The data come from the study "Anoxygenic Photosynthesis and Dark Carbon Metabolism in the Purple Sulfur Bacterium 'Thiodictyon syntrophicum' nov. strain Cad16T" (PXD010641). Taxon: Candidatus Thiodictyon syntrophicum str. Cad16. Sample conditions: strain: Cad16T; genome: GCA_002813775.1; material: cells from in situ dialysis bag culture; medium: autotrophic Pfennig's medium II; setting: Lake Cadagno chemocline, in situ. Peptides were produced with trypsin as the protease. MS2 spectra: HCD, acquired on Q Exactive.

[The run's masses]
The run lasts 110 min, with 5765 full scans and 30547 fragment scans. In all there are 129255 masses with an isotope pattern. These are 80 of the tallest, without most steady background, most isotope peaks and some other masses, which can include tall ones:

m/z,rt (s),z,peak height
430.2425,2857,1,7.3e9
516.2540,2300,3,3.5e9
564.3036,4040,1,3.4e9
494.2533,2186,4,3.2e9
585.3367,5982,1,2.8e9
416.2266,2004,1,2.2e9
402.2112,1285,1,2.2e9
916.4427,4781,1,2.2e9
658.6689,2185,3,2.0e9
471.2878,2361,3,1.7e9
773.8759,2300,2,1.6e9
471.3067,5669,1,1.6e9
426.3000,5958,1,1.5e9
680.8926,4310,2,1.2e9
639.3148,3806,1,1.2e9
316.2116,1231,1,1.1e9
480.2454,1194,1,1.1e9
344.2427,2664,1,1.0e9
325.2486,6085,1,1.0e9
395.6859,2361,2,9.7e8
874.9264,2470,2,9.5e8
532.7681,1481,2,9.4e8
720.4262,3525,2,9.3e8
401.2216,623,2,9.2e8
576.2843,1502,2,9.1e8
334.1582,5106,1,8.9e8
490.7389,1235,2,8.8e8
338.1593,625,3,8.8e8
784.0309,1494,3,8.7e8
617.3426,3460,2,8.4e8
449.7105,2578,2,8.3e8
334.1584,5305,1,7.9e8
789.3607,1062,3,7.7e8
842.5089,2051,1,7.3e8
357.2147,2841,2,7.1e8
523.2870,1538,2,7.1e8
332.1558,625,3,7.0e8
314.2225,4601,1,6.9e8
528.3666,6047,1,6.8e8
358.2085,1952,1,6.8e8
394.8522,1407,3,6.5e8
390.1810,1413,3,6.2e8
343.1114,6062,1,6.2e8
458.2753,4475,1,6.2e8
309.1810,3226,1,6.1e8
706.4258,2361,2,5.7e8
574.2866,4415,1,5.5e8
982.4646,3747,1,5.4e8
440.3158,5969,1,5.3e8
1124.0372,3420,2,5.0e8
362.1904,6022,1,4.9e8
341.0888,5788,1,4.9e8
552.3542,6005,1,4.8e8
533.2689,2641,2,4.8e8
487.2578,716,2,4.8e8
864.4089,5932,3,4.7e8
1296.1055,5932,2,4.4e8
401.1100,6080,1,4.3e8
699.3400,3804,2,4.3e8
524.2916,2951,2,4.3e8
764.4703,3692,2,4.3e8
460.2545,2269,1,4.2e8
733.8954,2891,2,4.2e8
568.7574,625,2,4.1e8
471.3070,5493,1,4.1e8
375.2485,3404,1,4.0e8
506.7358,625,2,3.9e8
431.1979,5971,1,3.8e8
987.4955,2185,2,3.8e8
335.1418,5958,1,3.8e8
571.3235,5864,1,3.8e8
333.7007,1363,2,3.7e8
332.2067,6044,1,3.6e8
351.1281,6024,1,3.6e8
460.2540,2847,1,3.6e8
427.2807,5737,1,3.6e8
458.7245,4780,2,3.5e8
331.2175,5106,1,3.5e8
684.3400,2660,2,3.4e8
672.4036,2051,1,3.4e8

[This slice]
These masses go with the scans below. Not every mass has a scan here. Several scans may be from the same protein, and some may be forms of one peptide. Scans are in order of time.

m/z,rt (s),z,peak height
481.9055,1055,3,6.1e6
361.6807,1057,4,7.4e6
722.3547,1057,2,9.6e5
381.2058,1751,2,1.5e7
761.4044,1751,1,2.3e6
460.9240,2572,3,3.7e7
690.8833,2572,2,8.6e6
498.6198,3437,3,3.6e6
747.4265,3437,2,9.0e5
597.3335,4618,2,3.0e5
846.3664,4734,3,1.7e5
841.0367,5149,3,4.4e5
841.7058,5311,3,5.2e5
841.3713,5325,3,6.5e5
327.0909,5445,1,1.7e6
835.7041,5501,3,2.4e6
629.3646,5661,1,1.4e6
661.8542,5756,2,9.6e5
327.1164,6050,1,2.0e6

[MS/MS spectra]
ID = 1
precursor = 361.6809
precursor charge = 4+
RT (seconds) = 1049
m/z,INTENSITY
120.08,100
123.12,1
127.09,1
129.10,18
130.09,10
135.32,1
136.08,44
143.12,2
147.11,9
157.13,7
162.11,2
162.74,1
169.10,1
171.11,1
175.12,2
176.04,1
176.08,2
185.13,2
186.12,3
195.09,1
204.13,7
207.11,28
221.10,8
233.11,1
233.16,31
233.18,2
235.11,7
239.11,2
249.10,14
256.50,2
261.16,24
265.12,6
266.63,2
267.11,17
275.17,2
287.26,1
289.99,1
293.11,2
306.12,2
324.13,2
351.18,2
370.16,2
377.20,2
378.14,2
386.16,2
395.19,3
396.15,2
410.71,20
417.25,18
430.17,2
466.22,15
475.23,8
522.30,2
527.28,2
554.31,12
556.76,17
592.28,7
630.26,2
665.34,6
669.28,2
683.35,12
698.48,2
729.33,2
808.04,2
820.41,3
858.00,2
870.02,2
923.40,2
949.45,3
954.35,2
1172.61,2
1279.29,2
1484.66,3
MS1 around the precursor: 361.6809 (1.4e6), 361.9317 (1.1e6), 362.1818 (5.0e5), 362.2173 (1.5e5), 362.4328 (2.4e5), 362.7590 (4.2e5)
Candidate: FIAYEHEHGVGGK - 99%
Peak annotations: 120.08 [imm F] | 136.08 [imm Y] | 233.16 [a2] | 207.11 [internal AY-CO] | 410.71 [y8++] | 417.25 [y5] | 129.10 [y1-H2O] | 267.11 [internal EH] | 556.76 [y10++] | 466.22 [y9-H2O++] | 249.10 [internal EH-H2O] | 683.35 [y7] | 554.31 [y6] | 130.09 [y1-NH3] | 147.11 [y1] | 475.23 [y9++] | 204.13 [y2] | 592.28 [b10++] | 157.13 [internal IA-CO] | 235.11 [internal AY] | 265.12 [internal YE-CO] | 665.34 [y7-H2O] | 395.19 [b10+++] | 820.41 [y8] | 186.12 [y2-H2O] | 949.45 [y9] | 324.13 [internal EHG] | 430.17 [internal YEH] | 378.14 [internal EHE-H2O] | 306.12 [internal EHG-H2O] | 396.15 [internal EHE] | 239.11 [internal EH-CO] | 185.13 [internal IA] | 293.11 [internal YE] | 195.09 [internal HG]

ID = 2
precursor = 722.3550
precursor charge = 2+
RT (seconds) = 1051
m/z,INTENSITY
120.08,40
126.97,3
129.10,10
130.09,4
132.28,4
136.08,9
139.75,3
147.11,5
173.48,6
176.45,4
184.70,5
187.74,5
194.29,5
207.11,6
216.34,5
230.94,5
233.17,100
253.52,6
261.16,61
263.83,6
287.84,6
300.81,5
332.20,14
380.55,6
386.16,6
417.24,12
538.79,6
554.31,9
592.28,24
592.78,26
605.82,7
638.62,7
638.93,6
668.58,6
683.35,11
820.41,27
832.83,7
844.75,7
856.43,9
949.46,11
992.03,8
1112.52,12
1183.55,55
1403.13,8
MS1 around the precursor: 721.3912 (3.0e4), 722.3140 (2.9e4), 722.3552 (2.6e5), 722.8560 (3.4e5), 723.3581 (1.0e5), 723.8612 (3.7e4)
The same neutral mass as scan 1, in a different charge state and at about the same time. Recurring here: scan 1's b10++, y1, y5, y6, y7, y8 and y9.
Candidate: FIAYEHEHGVGGK - 99%
Peak annotations: 233.17 [a2] | 261.16 [b2] | 1183.55 [b10] | 120.08 [imm F] | 820.41 [y8] | 592.78 [b10++ M+1] | 592.28 [b10++] | 332.20 [b3] | 417.24 [y5] | 1112.52 [y10] | 949.46 [y9] | 683.35 [y7] | 129.10 [y1-H2O] | 554.31 [y6] | 136.08 [imm Y] | 147.11 [y1] | 130.09 [y1-NH3]

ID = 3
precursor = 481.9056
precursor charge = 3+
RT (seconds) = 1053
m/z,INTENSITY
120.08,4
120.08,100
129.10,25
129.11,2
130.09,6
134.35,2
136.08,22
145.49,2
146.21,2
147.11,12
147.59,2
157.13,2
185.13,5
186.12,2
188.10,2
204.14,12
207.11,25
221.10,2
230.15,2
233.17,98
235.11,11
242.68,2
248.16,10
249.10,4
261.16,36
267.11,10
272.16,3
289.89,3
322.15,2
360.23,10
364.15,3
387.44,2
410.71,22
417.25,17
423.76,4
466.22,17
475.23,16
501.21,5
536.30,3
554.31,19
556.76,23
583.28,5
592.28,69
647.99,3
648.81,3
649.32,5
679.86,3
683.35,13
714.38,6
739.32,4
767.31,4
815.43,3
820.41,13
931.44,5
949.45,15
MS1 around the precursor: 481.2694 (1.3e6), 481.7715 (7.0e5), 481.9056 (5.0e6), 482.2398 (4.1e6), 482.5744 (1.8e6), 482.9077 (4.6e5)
The same neutral mass as scan 1, in a different charge state and at about the same time. Shared peaks include scan 1's y5, y6, y7, y8, y8++, y9, y9++ and y10++.
Candidate: FIAYEHEHGVGGK - 99%
Peak annotations: 120.08 [imm F] | 233.17 [a2] | 592.28 [b10++] | 129.10 [y1-H2O] | 207.11 [internal AY-CO] | 556.76 [y10++] | 136.08 [imm Y] | 410.71 [y8++] | 554.31 [y6] | 417.25 [y5] | 466.22 [y9-H2O++] | 475.23 [y9++] | 949.45 [y9] | 683.35 [y7] | 820.41 [y8] | 147.11 [y1] | 204.14 [y2] | 235.11 [internal AY] | 267.11 [internal EH] | 360.23 [y4] | 130.09 [y1-NH3] | 583.28 [b10-H2O++] | 931.44 [y9-H2O] | 501.21 [internal AYEH] | 185.13 [internal IA] | 249.10 [internal EH-H2O] | 186.12 [y2-H2O] | 157.13 [internal IA-CO]

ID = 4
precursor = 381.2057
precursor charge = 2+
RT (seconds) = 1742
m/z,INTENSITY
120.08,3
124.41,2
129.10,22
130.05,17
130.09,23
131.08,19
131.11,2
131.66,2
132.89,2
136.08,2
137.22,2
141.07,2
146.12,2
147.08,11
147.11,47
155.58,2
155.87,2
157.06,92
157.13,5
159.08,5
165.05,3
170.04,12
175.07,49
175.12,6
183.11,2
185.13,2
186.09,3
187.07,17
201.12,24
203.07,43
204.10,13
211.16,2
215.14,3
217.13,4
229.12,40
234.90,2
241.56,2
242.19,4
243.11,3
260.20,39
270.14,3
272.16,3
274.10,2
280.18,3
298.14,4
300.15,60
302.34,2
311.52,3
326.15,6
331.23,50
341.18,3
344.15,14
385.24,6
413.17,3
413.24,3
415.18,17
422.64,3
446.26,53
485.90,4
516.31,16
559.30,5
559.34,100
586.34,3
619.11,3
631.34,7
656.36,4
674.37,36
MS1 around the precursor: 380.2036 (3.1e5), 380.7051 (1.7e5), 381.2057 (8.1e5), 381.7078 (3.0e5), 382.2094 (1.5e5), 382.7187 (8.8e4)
Candidate: SDLDALK - 99%
Peak annotations: 559.34 [y5] | 300.15 [internal LDA] | 446.26 [y4] | 331.23 [y3] | 175.07 [a2] | 147.11 [y1] | 203.07 [b2] | 229.12 [internal DL] | 260.20 [y2] | 674.37 [y6] | 201.12 [internal DL-CO] | 130.09 [y1-NH3] | 129.10 [y1-H2O] | 187.07 [internal DA] | 415.18 [internal DLDA] | 344.15 [internal DLD] | 157.13 [internal AL-CO] | 159.08 [internal DA-CO] | 656.36 [y6-H2O] | 298.14 [b3-H2O] | 242.19 [y2-H2O] | 280.18 [y5++] | 413.17 [b4-H2O] | 413.24 [internal LDAL] | 185.13 [internal AL]

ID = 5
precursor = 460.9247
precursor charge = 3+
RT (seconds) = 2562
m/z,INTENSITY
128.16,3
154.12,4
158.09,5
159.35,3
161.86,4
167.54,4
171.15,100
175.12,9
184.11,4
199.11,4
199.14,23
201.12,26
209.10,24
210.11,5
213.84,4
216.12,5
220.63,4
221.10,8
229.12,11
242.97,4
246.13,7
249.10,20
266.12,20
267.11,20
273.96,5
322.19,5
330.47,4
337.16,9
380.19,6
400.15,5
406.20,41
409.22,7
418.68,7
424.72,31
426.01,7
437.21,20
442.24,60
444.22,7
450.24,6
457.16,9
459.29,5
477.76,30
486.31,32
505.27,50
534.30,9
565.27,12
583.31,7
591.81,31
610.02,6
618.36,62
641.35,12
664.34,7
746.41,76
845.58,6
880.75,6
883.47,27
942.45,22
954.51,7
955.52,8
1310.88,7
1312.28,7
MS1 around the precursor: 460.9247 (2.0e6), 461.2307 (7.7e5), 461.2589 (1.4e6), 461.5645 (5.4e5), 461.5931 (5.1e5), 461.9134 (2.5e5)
Candidate: VVDLAHQIVGSSR - 99%
Peak annotations: 171.15 [a2] | 746.41 [y7] | 618.36 [y6] | 442.24 [y8++] | 505.27 [y5] | 406.20 [y4] | 591.81 [y11++] | 477.76 [y9++] | 883.47 [y8] | 201.12 [internal DL-CO] | 209.10 [internal AH] | 199.14 [b2] | 437.21 [internal DLAH] | 266.12 [internal HQ] | 641.35 [y12++] | 229.12 [internal DL] | 175.12 [y1] | 534.30 [y10++] | 337.16 [internal AHQ] | 955.52 [y9 M+1] | 954.51 [y9] | 583.31 [y11-NH3++] | 450.24 [internal LAHQ] | 158.09 [y1-NH3] | 322.19 [internal LAH]

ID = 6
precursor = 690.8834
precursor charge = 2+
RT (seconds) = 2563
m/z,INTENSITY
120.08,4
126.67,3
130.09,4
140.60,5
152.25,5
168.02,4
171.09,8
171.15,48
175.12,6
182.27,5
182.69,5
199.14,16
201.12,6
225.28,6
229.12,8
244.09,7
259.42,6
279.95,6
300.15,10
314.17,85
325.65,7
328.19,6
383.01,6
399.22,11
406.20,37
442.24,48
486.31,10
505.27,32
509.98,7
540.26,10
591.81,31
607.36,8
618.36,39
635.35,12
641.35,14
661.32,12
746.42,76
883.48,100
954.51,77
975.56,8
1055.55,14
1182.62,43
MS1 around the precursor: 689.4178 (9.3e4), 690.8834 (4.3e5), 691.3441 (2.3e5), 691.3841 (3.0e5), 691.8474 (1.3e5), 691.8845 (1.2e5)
Same neutral mass as scan 5, in a different charge state and at about the same time. Recurring here: scan 5's y5, y6, y7, y8, y8++, y9, y11++ and y12++.
Candidate: VVDLAHQIVGSSR - 99%
Peak annotations: 883.48 [y8] | 314.17 [b3] | 954.51 [y9] | 746.42 [y7] | 442.24 [y8++] | 171.15 [a2] | 1182.62 [y11] | 618.36 [y6] | 406.20 [y4] | 505.27 [y5] | 591.81 [y11++] | 199.14 [b2] | 641.35 [y12++] | 635.35 [b6] | 399.22 [internal VDLA] | 300.15 [internal DLA] | 975.56 [b9] | 607.36 [a6] | 229.12 [internal DL] | 328.19 [internal VDL] | 201.12 [internal DL-CO] | 175.12 [y1]

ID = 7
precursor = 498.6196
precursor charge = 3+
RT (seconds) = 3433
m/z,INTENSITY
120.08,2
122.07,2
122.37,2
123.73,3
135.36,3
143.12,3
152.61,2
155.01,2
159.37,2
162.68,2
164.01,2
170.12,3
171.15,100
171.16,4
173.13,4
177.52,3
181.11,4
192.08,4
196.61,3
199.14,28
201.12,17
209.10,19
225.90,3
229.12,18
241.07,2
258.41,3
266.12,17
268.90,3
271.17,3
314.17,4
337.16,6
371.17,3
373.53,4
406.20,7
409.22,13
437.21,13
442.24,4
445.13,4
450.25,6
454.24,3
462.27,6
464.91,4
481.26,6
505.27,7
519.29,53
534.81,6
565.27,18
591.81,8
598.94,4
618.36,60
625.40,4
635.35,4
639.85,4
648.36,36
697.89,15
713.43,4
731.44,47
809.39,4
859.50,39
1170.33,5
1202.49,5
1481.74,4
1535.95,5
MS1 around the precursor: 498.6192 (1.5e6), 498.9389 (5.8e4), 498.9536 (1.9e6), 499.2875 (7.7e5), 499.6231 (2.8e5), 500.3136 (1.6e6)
Against scan 5, the neutral mass is about 113.08 Da heavier. Shared peaks include that scan's b2. Shifted by that mass, divided by the ion's charge: that scan's y4 to 519.29 (y5 here), y5 to 618.36 (y6 here), y6 to 731.44 (y7 here), y7 to 859.50 (y8 here), y11++ to 648.36 (y12++ here).
Candidate: VVDLAHQIVGSSRI - 99%
Peak annotations: 171.15 [a2] | 618.36 [y6] | 519.29 [y5] | 731.44 [y7] | 859.50 [y8] | 648.36 [y12++] | 199.14 [b2] | 209.10 [internal AH] | 229.12 [internal DL] | 201.12 [internal DL-CO] | 266.12 [internal HQ] | 697.89 [y13++] | 437.21 [internal DLAH] | 462.27 [y4] | 337.16 [internal AHQ] | 450.25 [internal LAHQ] | 314.17 [b3] | 639.85 [y12-NH3++] | 713.43 [y7-H2O] | 181.11 [internal AH-CO] | 635.35 [b6] | 271.17 [y2-NH3]

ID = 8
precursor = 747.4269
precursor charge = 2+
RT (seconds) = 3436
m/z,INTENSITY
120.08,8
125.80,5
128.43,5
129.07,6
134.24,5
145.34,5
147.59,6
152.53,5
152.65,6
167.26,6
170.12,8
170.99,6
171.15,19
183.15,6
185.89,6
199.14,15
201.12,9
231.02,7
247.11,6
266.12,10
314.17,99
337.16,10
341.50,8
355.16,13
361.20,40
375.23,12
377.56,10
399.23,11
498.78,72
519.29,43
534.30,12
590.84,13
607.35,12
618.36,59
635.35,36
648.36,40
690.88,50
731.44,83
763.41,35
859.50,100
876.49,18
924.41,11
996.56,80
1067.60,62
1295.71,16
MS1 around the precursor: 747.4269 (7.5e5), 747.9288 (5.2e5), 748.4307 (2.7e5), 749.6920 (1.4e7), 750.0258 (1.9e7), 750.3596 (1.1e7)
Same neutral mass as scan 7, in a different charge state and at about the same time. Shared peaks include scan 7's b2, b3, b6, y5, y6, y7, y8 and y12++.
Candidate: VVDLAHQIVGSSRI - 99%
Peak annotations: 859.50 [y8] | 314.17 [b3] | 731.44 [y7] | 996.56 [y9] | 498.78 [y9++] | 1067.60 [y10] | 618.36 [y6] | 519.29 [y5] | 648.36 [y12++] | 635.35 [b6] | 763.41 [b7] | 171.15 [a2] | 876.49 [b8] | 1295.71 [y12] | 199.14 [b2] | 590.84 [y11++] | 607.35 [a6] | 534.30 [y10++] | 375.23 [y3] | 399.23 [internal VDLA] | 337.16 [internal AHQ] | 266.12 [internal HQ]

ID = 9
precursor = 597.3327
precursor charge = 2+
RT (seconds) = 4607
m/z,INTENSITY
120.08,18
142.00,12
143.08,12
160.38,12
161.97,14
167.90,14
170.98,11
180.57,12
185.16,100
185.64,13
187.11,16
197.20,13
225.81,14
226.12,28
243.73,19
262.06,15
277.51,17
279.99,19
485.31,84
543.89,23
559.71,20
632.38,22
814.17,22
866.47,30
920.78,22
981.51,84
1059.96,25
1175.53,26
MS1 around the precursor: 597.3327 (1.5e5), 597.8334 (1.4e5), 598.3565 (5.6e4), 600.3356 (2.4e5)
Candidate: VIDSFFPQLK - 90%
Peak annotations: 185.16 [a2] | 485.31 [y4] | 981.51 [y8] | 866.47 [y7] | 226.12 [internal PQ] | 632.38 [y5] | 120.08 [imm F]

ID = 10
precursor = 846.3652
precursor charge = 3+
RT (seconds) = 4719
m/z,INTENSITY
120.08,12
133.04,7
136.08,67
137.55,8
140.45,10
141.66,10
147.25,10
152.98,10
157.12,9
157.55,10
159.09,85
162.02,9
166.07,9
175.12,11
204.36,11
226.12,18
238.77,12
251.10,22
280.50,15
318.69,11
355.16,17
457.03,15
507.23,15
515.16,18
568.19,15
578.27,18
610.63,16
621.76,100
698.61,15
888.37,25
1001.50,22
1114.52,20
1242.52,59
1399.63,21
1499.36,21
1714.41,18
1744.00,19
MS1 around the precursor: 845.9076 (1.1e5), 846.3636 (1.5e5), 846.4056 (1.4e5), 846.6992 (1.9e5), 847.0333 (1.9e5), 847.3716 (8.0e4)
Candidate: DYWGTGGGPLAGYPQEYM(ox)AM(ox)ANR - 60%; or none of these - 40%
Peak annotations: 621.76 [y10++] | 159.09 [imm W] | 136.08 [imm Y] | 1242.52 [y10] | 888.37 [y7] | 251.10 [a2] | 226.12 [internal PQ] | 578.27 [y5] | 355.16 [internal PQE] | 507.23 [y4] | 175.12 [y1]

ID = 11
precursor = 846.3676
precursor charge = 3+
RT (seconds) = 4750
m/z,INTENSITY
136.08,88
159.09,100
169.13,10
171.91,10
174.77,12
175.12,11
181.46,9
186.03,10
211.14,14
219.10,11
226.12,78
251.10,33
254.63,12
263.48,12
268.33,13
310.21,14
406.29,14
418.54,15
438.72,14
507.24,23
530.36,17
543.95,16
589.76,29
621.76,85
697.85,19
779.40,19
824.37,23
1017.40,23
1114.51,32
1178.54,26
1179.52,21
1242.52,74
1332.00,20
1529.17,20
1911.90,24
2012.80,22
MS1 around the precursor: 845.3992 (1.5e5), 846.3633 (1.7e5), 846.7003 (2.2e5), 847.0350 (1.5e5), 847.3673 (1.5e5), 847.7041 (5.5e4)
Candidate: DYWGTGGGPLAGYPQEYM(ox)AM(ox)ANR - 60%; or none of these - 40%
Peak annotations: 159.09 [imm W] | 136.08 [imm Y] | 621.76 [y10++] | 226.12 [internal PQ] | 1242.52 [y10] | 251.10 [a2] | 1114.51 [b12-H2O] | 589.76 [y10-CH4SO++] | 824.37 [y7-CH4SO] | 1017.40 [y8] | 507.24 [y4] | 211.14 [internal PL] | 175.12 [y1]

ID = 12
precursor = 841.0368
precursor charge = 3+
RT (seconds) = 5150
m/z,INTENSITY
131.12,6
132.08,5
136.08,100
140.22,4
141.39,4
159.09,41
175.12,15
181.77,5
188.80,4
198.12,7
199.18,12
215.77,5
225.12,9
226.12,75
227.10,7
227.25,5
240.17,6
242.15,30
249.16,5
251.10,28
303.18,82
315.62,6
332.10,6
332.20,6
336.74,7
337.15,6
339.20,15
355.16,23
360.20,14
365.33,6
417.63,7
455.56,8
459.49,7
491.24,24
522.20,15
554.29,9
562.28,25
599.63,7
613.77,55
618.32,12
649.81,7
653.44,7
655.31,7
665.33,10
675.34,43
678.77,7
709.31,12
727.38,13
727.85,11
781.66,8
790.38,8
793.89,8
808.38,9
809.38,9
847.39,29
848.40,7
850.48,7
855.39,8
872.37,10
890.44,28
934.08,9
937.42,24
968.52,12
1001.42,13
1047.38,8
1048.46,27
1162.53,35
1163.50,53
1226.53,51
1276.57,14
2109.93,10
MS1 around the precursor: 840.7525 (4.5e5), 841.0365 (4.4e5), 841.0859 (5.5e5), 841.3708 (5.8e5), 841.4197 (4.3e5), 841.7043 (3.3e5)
Candidate: DYWGTGGGPLAGYPQEYM(ox)AMANR - 90%
Peak annotations: 136.08 [imm Y] | 613.77 [y10++] | 1226.53 [y10] | 159.09 [imm W] | 1162.53 [y10-CH4SO] | 251.10 [a2] | 562.28 [y5] | 937.42 [y8-CH4SO] | 491.24 [y4] | 355.16 [y6++] | 522.20 [b4] | 175.12 [y1] | 360.20 [y3] | 1001.42 [y8] | 709.31 [y6] | 872.37 [y7] | 855.39 [y15-H2O++]
Probably mixed in: IQPQIGPAYYLIDSNGDGSLDQR [z=3] - 242.15 [b2] | 303.18 [y2] | 339.20 [b3] | 618.32 [y5] | 675.34 [y6] | 847.39 [y8] | 968.52 [b9] | 1048.46 [y10] | 1276.57 [y12]

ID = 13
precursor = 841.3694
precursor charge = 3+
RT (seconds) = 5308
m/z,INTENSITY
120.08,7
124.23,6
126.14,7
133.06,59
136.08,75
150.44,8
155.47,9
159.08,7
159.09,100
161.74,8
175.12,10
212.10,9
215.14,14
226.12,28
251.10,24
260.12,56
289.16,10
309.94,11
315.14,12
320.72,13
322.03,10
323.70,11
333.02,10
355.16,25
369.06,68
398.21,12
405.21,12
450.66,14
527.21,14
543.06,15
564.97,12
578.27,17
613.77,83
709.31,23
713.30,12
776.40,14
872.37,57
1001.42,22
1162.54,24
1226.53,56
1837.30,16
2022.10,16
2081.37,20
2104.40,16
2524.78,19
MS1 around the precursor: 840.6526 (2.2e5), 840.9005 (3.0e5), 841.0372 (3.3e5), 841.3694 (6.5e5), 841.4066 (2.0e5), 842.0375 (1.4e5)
Candidate: DYWGTGGGPLAGYPQEYMAM(ox)ANR isolated at M+1 - 90%
Peak annotations: 159.09 [imm W] | 613.77 [y10++] | 136.08 [imm Y] | 872.37 [y7] | 1226.53 [y10] | 226.12 [internal PQ] | 355.16 [y6++] | 251.10 [a2] | 1162.54 [y10-CH4SO] | 709.31 [y6] | 1001.42 [y8] | 578.27 [y5] | 405.21 [internal LAGY] | 289.16 [y2] | 175.12 [y1] | 212.10 [internal GGP] | 159.08 [internal GT]

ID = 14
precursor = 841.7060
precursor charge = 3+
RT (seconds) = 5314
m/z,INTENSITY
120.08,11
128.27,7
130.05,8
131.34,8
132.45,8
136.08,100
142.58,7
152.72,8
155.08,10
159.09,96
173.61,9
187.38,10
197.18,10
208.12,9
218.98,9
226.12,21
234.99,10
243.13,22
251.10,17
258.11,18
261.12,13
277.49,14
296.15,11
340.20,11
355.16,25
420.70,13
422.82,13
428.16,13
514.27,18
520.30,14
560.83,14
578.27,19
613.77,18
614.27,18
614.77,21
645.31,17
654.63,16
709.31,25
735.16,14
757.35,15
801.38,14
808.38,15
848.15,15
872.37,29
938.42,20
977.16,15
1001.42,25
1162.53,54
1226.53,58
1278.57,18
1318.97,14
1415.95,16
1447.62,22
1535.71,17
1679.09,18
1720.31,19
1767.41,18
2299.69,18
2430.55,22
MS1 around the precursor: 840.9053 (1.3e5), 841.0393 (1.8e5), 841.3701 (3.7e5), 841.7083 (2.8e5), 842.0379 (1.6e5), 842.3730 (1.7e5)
Candidate: DYWGTGGGPLAGYPQEYMAM(ox)ANR isolated at M+2 - 60%; or none of these - 40%
Peak annotations: 136.08 [imm Y] | 159.09 [imm W] | 1226.53 [y10] | 1162.53 [y10-CH4SO] | 872.37 [y7] | 709.31 [y6] | 1001.42 [y8] | 355.16 [y6++] | 578.27 [y5] | 614.27 [y10++ M+1] | 613.77 [y10++] | 514.27 [y5-CH4SO] | 645.31 [y6-CH4SO] | 251.10 [a2] | 808.38 [y7-CH4SO]

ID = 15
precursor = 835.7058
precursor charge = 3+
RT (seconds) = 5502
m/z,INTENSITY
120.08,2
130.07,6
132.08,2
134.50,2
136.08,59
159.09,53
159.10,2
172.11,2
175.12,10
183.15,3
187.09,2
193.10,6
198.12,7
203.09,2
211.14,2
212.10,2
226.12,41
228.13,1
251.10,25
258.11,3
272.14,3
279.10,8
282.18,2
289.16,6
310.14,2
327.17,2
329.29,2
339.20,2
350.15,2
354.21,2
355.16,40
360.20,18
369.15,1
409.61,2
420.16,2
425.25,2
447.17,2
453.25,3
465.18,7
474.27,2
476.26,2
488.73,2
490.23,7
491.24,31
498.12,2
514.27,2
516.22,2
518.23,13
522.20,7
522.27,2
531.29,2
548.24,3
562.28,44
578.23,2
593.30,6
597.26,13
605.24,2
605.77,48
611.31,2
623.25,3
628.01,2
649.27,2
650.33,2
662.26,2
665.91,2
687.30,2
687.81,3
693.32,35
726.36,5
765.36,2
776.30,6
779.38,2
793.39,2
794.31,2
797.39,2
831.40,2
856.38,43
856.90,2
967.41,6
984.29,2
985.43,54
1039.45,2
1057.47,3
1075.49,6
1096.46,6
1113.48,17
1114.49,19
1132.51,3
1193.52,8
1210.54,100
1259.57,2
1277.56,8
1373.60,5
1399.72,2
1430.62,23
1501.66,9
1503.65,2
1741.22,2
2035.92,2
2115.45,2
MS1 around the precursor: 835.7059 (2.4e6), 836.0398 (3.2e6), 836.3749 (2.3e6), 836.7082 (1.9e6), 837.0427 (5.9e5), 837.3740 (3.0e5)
Against scan 12, the neutral mass is about 15.99 Da lighter. Shared peaks include scan 12's b4, y1, y3, y4 and y5. Moved by the same mass, divided by the ion's charge: scan 12's y6 to 693.32, y7 to 856.38, y8 to 985.43, y10 to 1210.54, y10++ to 605.77.
Candidate: DYWGTGGGPLAGYPQEYMAMANR - 99%
Peak annotations: 1210.54 [y10] | 136.08 [imm Y] | 985.43 [y8] | 159.09 [imm W] | 605.77 [y10++] | 562.28 [y5] | 856.38 [y7] | 226.12 [internal PQ] | 355.16 [internal PQE] | 693.32 [y6] | 491.24 [y4] | 251.10 [a2] | 1430.62 [y12] | 1114.49 [b12-H2O] | 360.20 [y3] | 1113.48 [y9] | 597.26 [y10-NH3++] | 518.23 [internal YPQE] | 175.12 [y1] | 1501.66 [y13] | 279.10 [b2] | 1277.56 [b13-H2O] | 1193.52 [y10-NH3] | 522.20 [b4] | 198.12 [internal PQ-CO] | 465.18 [b3] | 1075.49 [b11] | 289.16 [y2] | 1096.46 [y9-NH3] | 776.30 [b8-H2O] | 967.41 [y8-H2O] | 1373.60 [y11] | 548.24 [y9-H2O++] | 1132.51 [b12] | 623.25 [b5] | 258.11 [internal QE] | 1057.47 [b11-H2O] | 687.81 [y11++ M+1] | 183.15 [internal PL-CO] | 272.14 [y2-NH3] | 350.15 [internal YW] | 794.31 [b8] | 605.24 [b5-H2O] | 203.09 [internal MA] | 211.14 [internal PL] | 662.26 [b6-H2O] | 1503.65 [b15-NH3] | 212.10 [internal GGP] | 687.30 [y11++] | 339.20 [internal GPLA] | 282.18 [internal PLA] | 447.17 [b3-H2O] | 649.27 [internal PQEYM]

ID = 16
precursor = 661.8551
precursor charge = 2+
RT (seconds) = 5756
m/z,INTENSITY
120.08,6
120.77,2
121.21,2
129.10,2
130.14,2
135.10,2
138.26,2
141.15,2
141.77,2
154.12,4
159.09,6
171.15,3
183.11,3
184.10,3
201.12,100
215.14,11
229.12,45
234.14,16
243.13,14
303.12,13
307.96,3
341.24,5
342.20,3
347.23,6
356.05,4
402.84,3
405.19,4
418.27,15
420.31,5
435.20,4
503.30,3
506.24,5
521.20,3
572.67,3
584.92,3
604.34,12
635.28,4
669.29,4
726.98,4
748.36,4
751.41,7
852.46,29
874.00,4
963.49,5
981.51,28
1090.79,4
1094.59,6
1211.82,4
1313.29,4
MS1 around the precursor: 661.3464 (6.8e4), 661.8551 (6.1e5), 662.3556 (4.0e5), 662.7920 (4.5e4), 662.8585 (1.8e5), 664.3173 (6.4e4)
Candidate: DIIETFWALSK - 99%
Peak annotations: 201.12 [a2] | 229.12 [b2] | 852.46 [y7] | 981.51 [y8] | 234.14 [y2] | 418.27 [y4] | 243.13 [internal IE] | 604.34 [y5] | 215.14 [internal IE-CO] | 751.41 [y6] | 1094.59 [y9] | 120.08 [imm F] | 159.09 [imm W] | 347.23 [y3] | 506.24 [internal TFWA] | 963.49 [y8-H2O] | 435.20 [internal TFW] | 405.19 [internal FWA] | 342.20 [b3] | 129.10 [y1-H2O]

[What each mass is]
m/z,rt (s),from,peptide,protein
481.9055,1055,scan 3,FIAYEHEHGVGGK,Uncharacterized protein (A0A2K8U1Q4)
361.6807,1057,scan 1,FIAYEHEHGVGGK,Uncharacterized protein (A0A2K8U1Q4)
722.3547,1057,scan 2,FIAYEHEHGVGGK,Uncharacterized protein (A0A2K8U1Q4)
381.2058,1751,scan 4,SDLDALK,Uncharacterized protein (A0A2K8U1Q4)
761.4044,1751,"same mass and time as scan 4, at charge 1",SDLDALK,Uncharacterized protein (A0A2K8U1Q4)
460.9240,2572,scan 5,VVDLAHQIVGSSR,Uncharacterized protein (A0A2K8U1Q4)
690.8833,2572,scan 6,VVDLAHQIVGSSR,Uncharacterized protein (A0A2K8U1Q4)
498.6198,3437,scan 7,VVDLAHQIVGSSRI,Uncharacterized protein (A0A2K8U1Q4)
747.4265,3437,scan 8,VVDLAHQIVGSSRI,Uncharacterized protein (A0A2K8U1Q4)
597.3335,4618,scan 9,VIDSFFPQLK,atpA
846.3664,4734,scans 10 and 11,DYWGTGGGPLAGYPQEYM(ox)AM(ox)ANR (uncertain),"Uncharacterized protein (A0A2K8U1Q4), if the peptide is right"
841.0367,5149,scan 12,DYWGTGGGPLAGYPQEYM(ox)AMANR,Uncharacterized protein (A0A2K8U1Q4)
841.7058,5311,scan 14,DYWGTGGGPLAGYPQEYMAM(ox)ANR isolated at M+2 (uncertain),"Uncharacterized protein (A0A2K8U1Q4), if the peptide is right"
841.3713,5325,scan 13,DYWGTGGGPLAGYPQEYMAM(ox)ANR isolated at M+1,Uncharacterized protein (A0A2K8U1Q4)
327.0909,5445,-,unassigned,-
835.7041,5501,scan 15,DYWGTGGGPLAGYPQEYMAMANR,Uncharacterized protein (A0A2K8U1Q4)
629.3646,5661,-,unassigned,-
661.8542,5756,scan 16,DIIETFWALSK,atpA
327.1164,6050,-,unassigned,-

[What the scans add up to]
- Scans 1, 2, 3, 4, 5, 6, 7, 8, 12, 13 and 15: 5 peptides of Uncharacterized protein (THSYN_00070, A0A2K8U1Q4, Candidatus Thiodictyon). These scans cover residues 2-8 and 25-74 of its 74 residues. Scans 10, 11 and 14 may belong here too.
- Scans 9 and 16: 2 peptides of V-type ATP synthase alpha chain (atpA, A0A2K8UBK3, Candidatus Thiodictyon). These scans cover residues 221-230 and 411-421 of its 598 residues.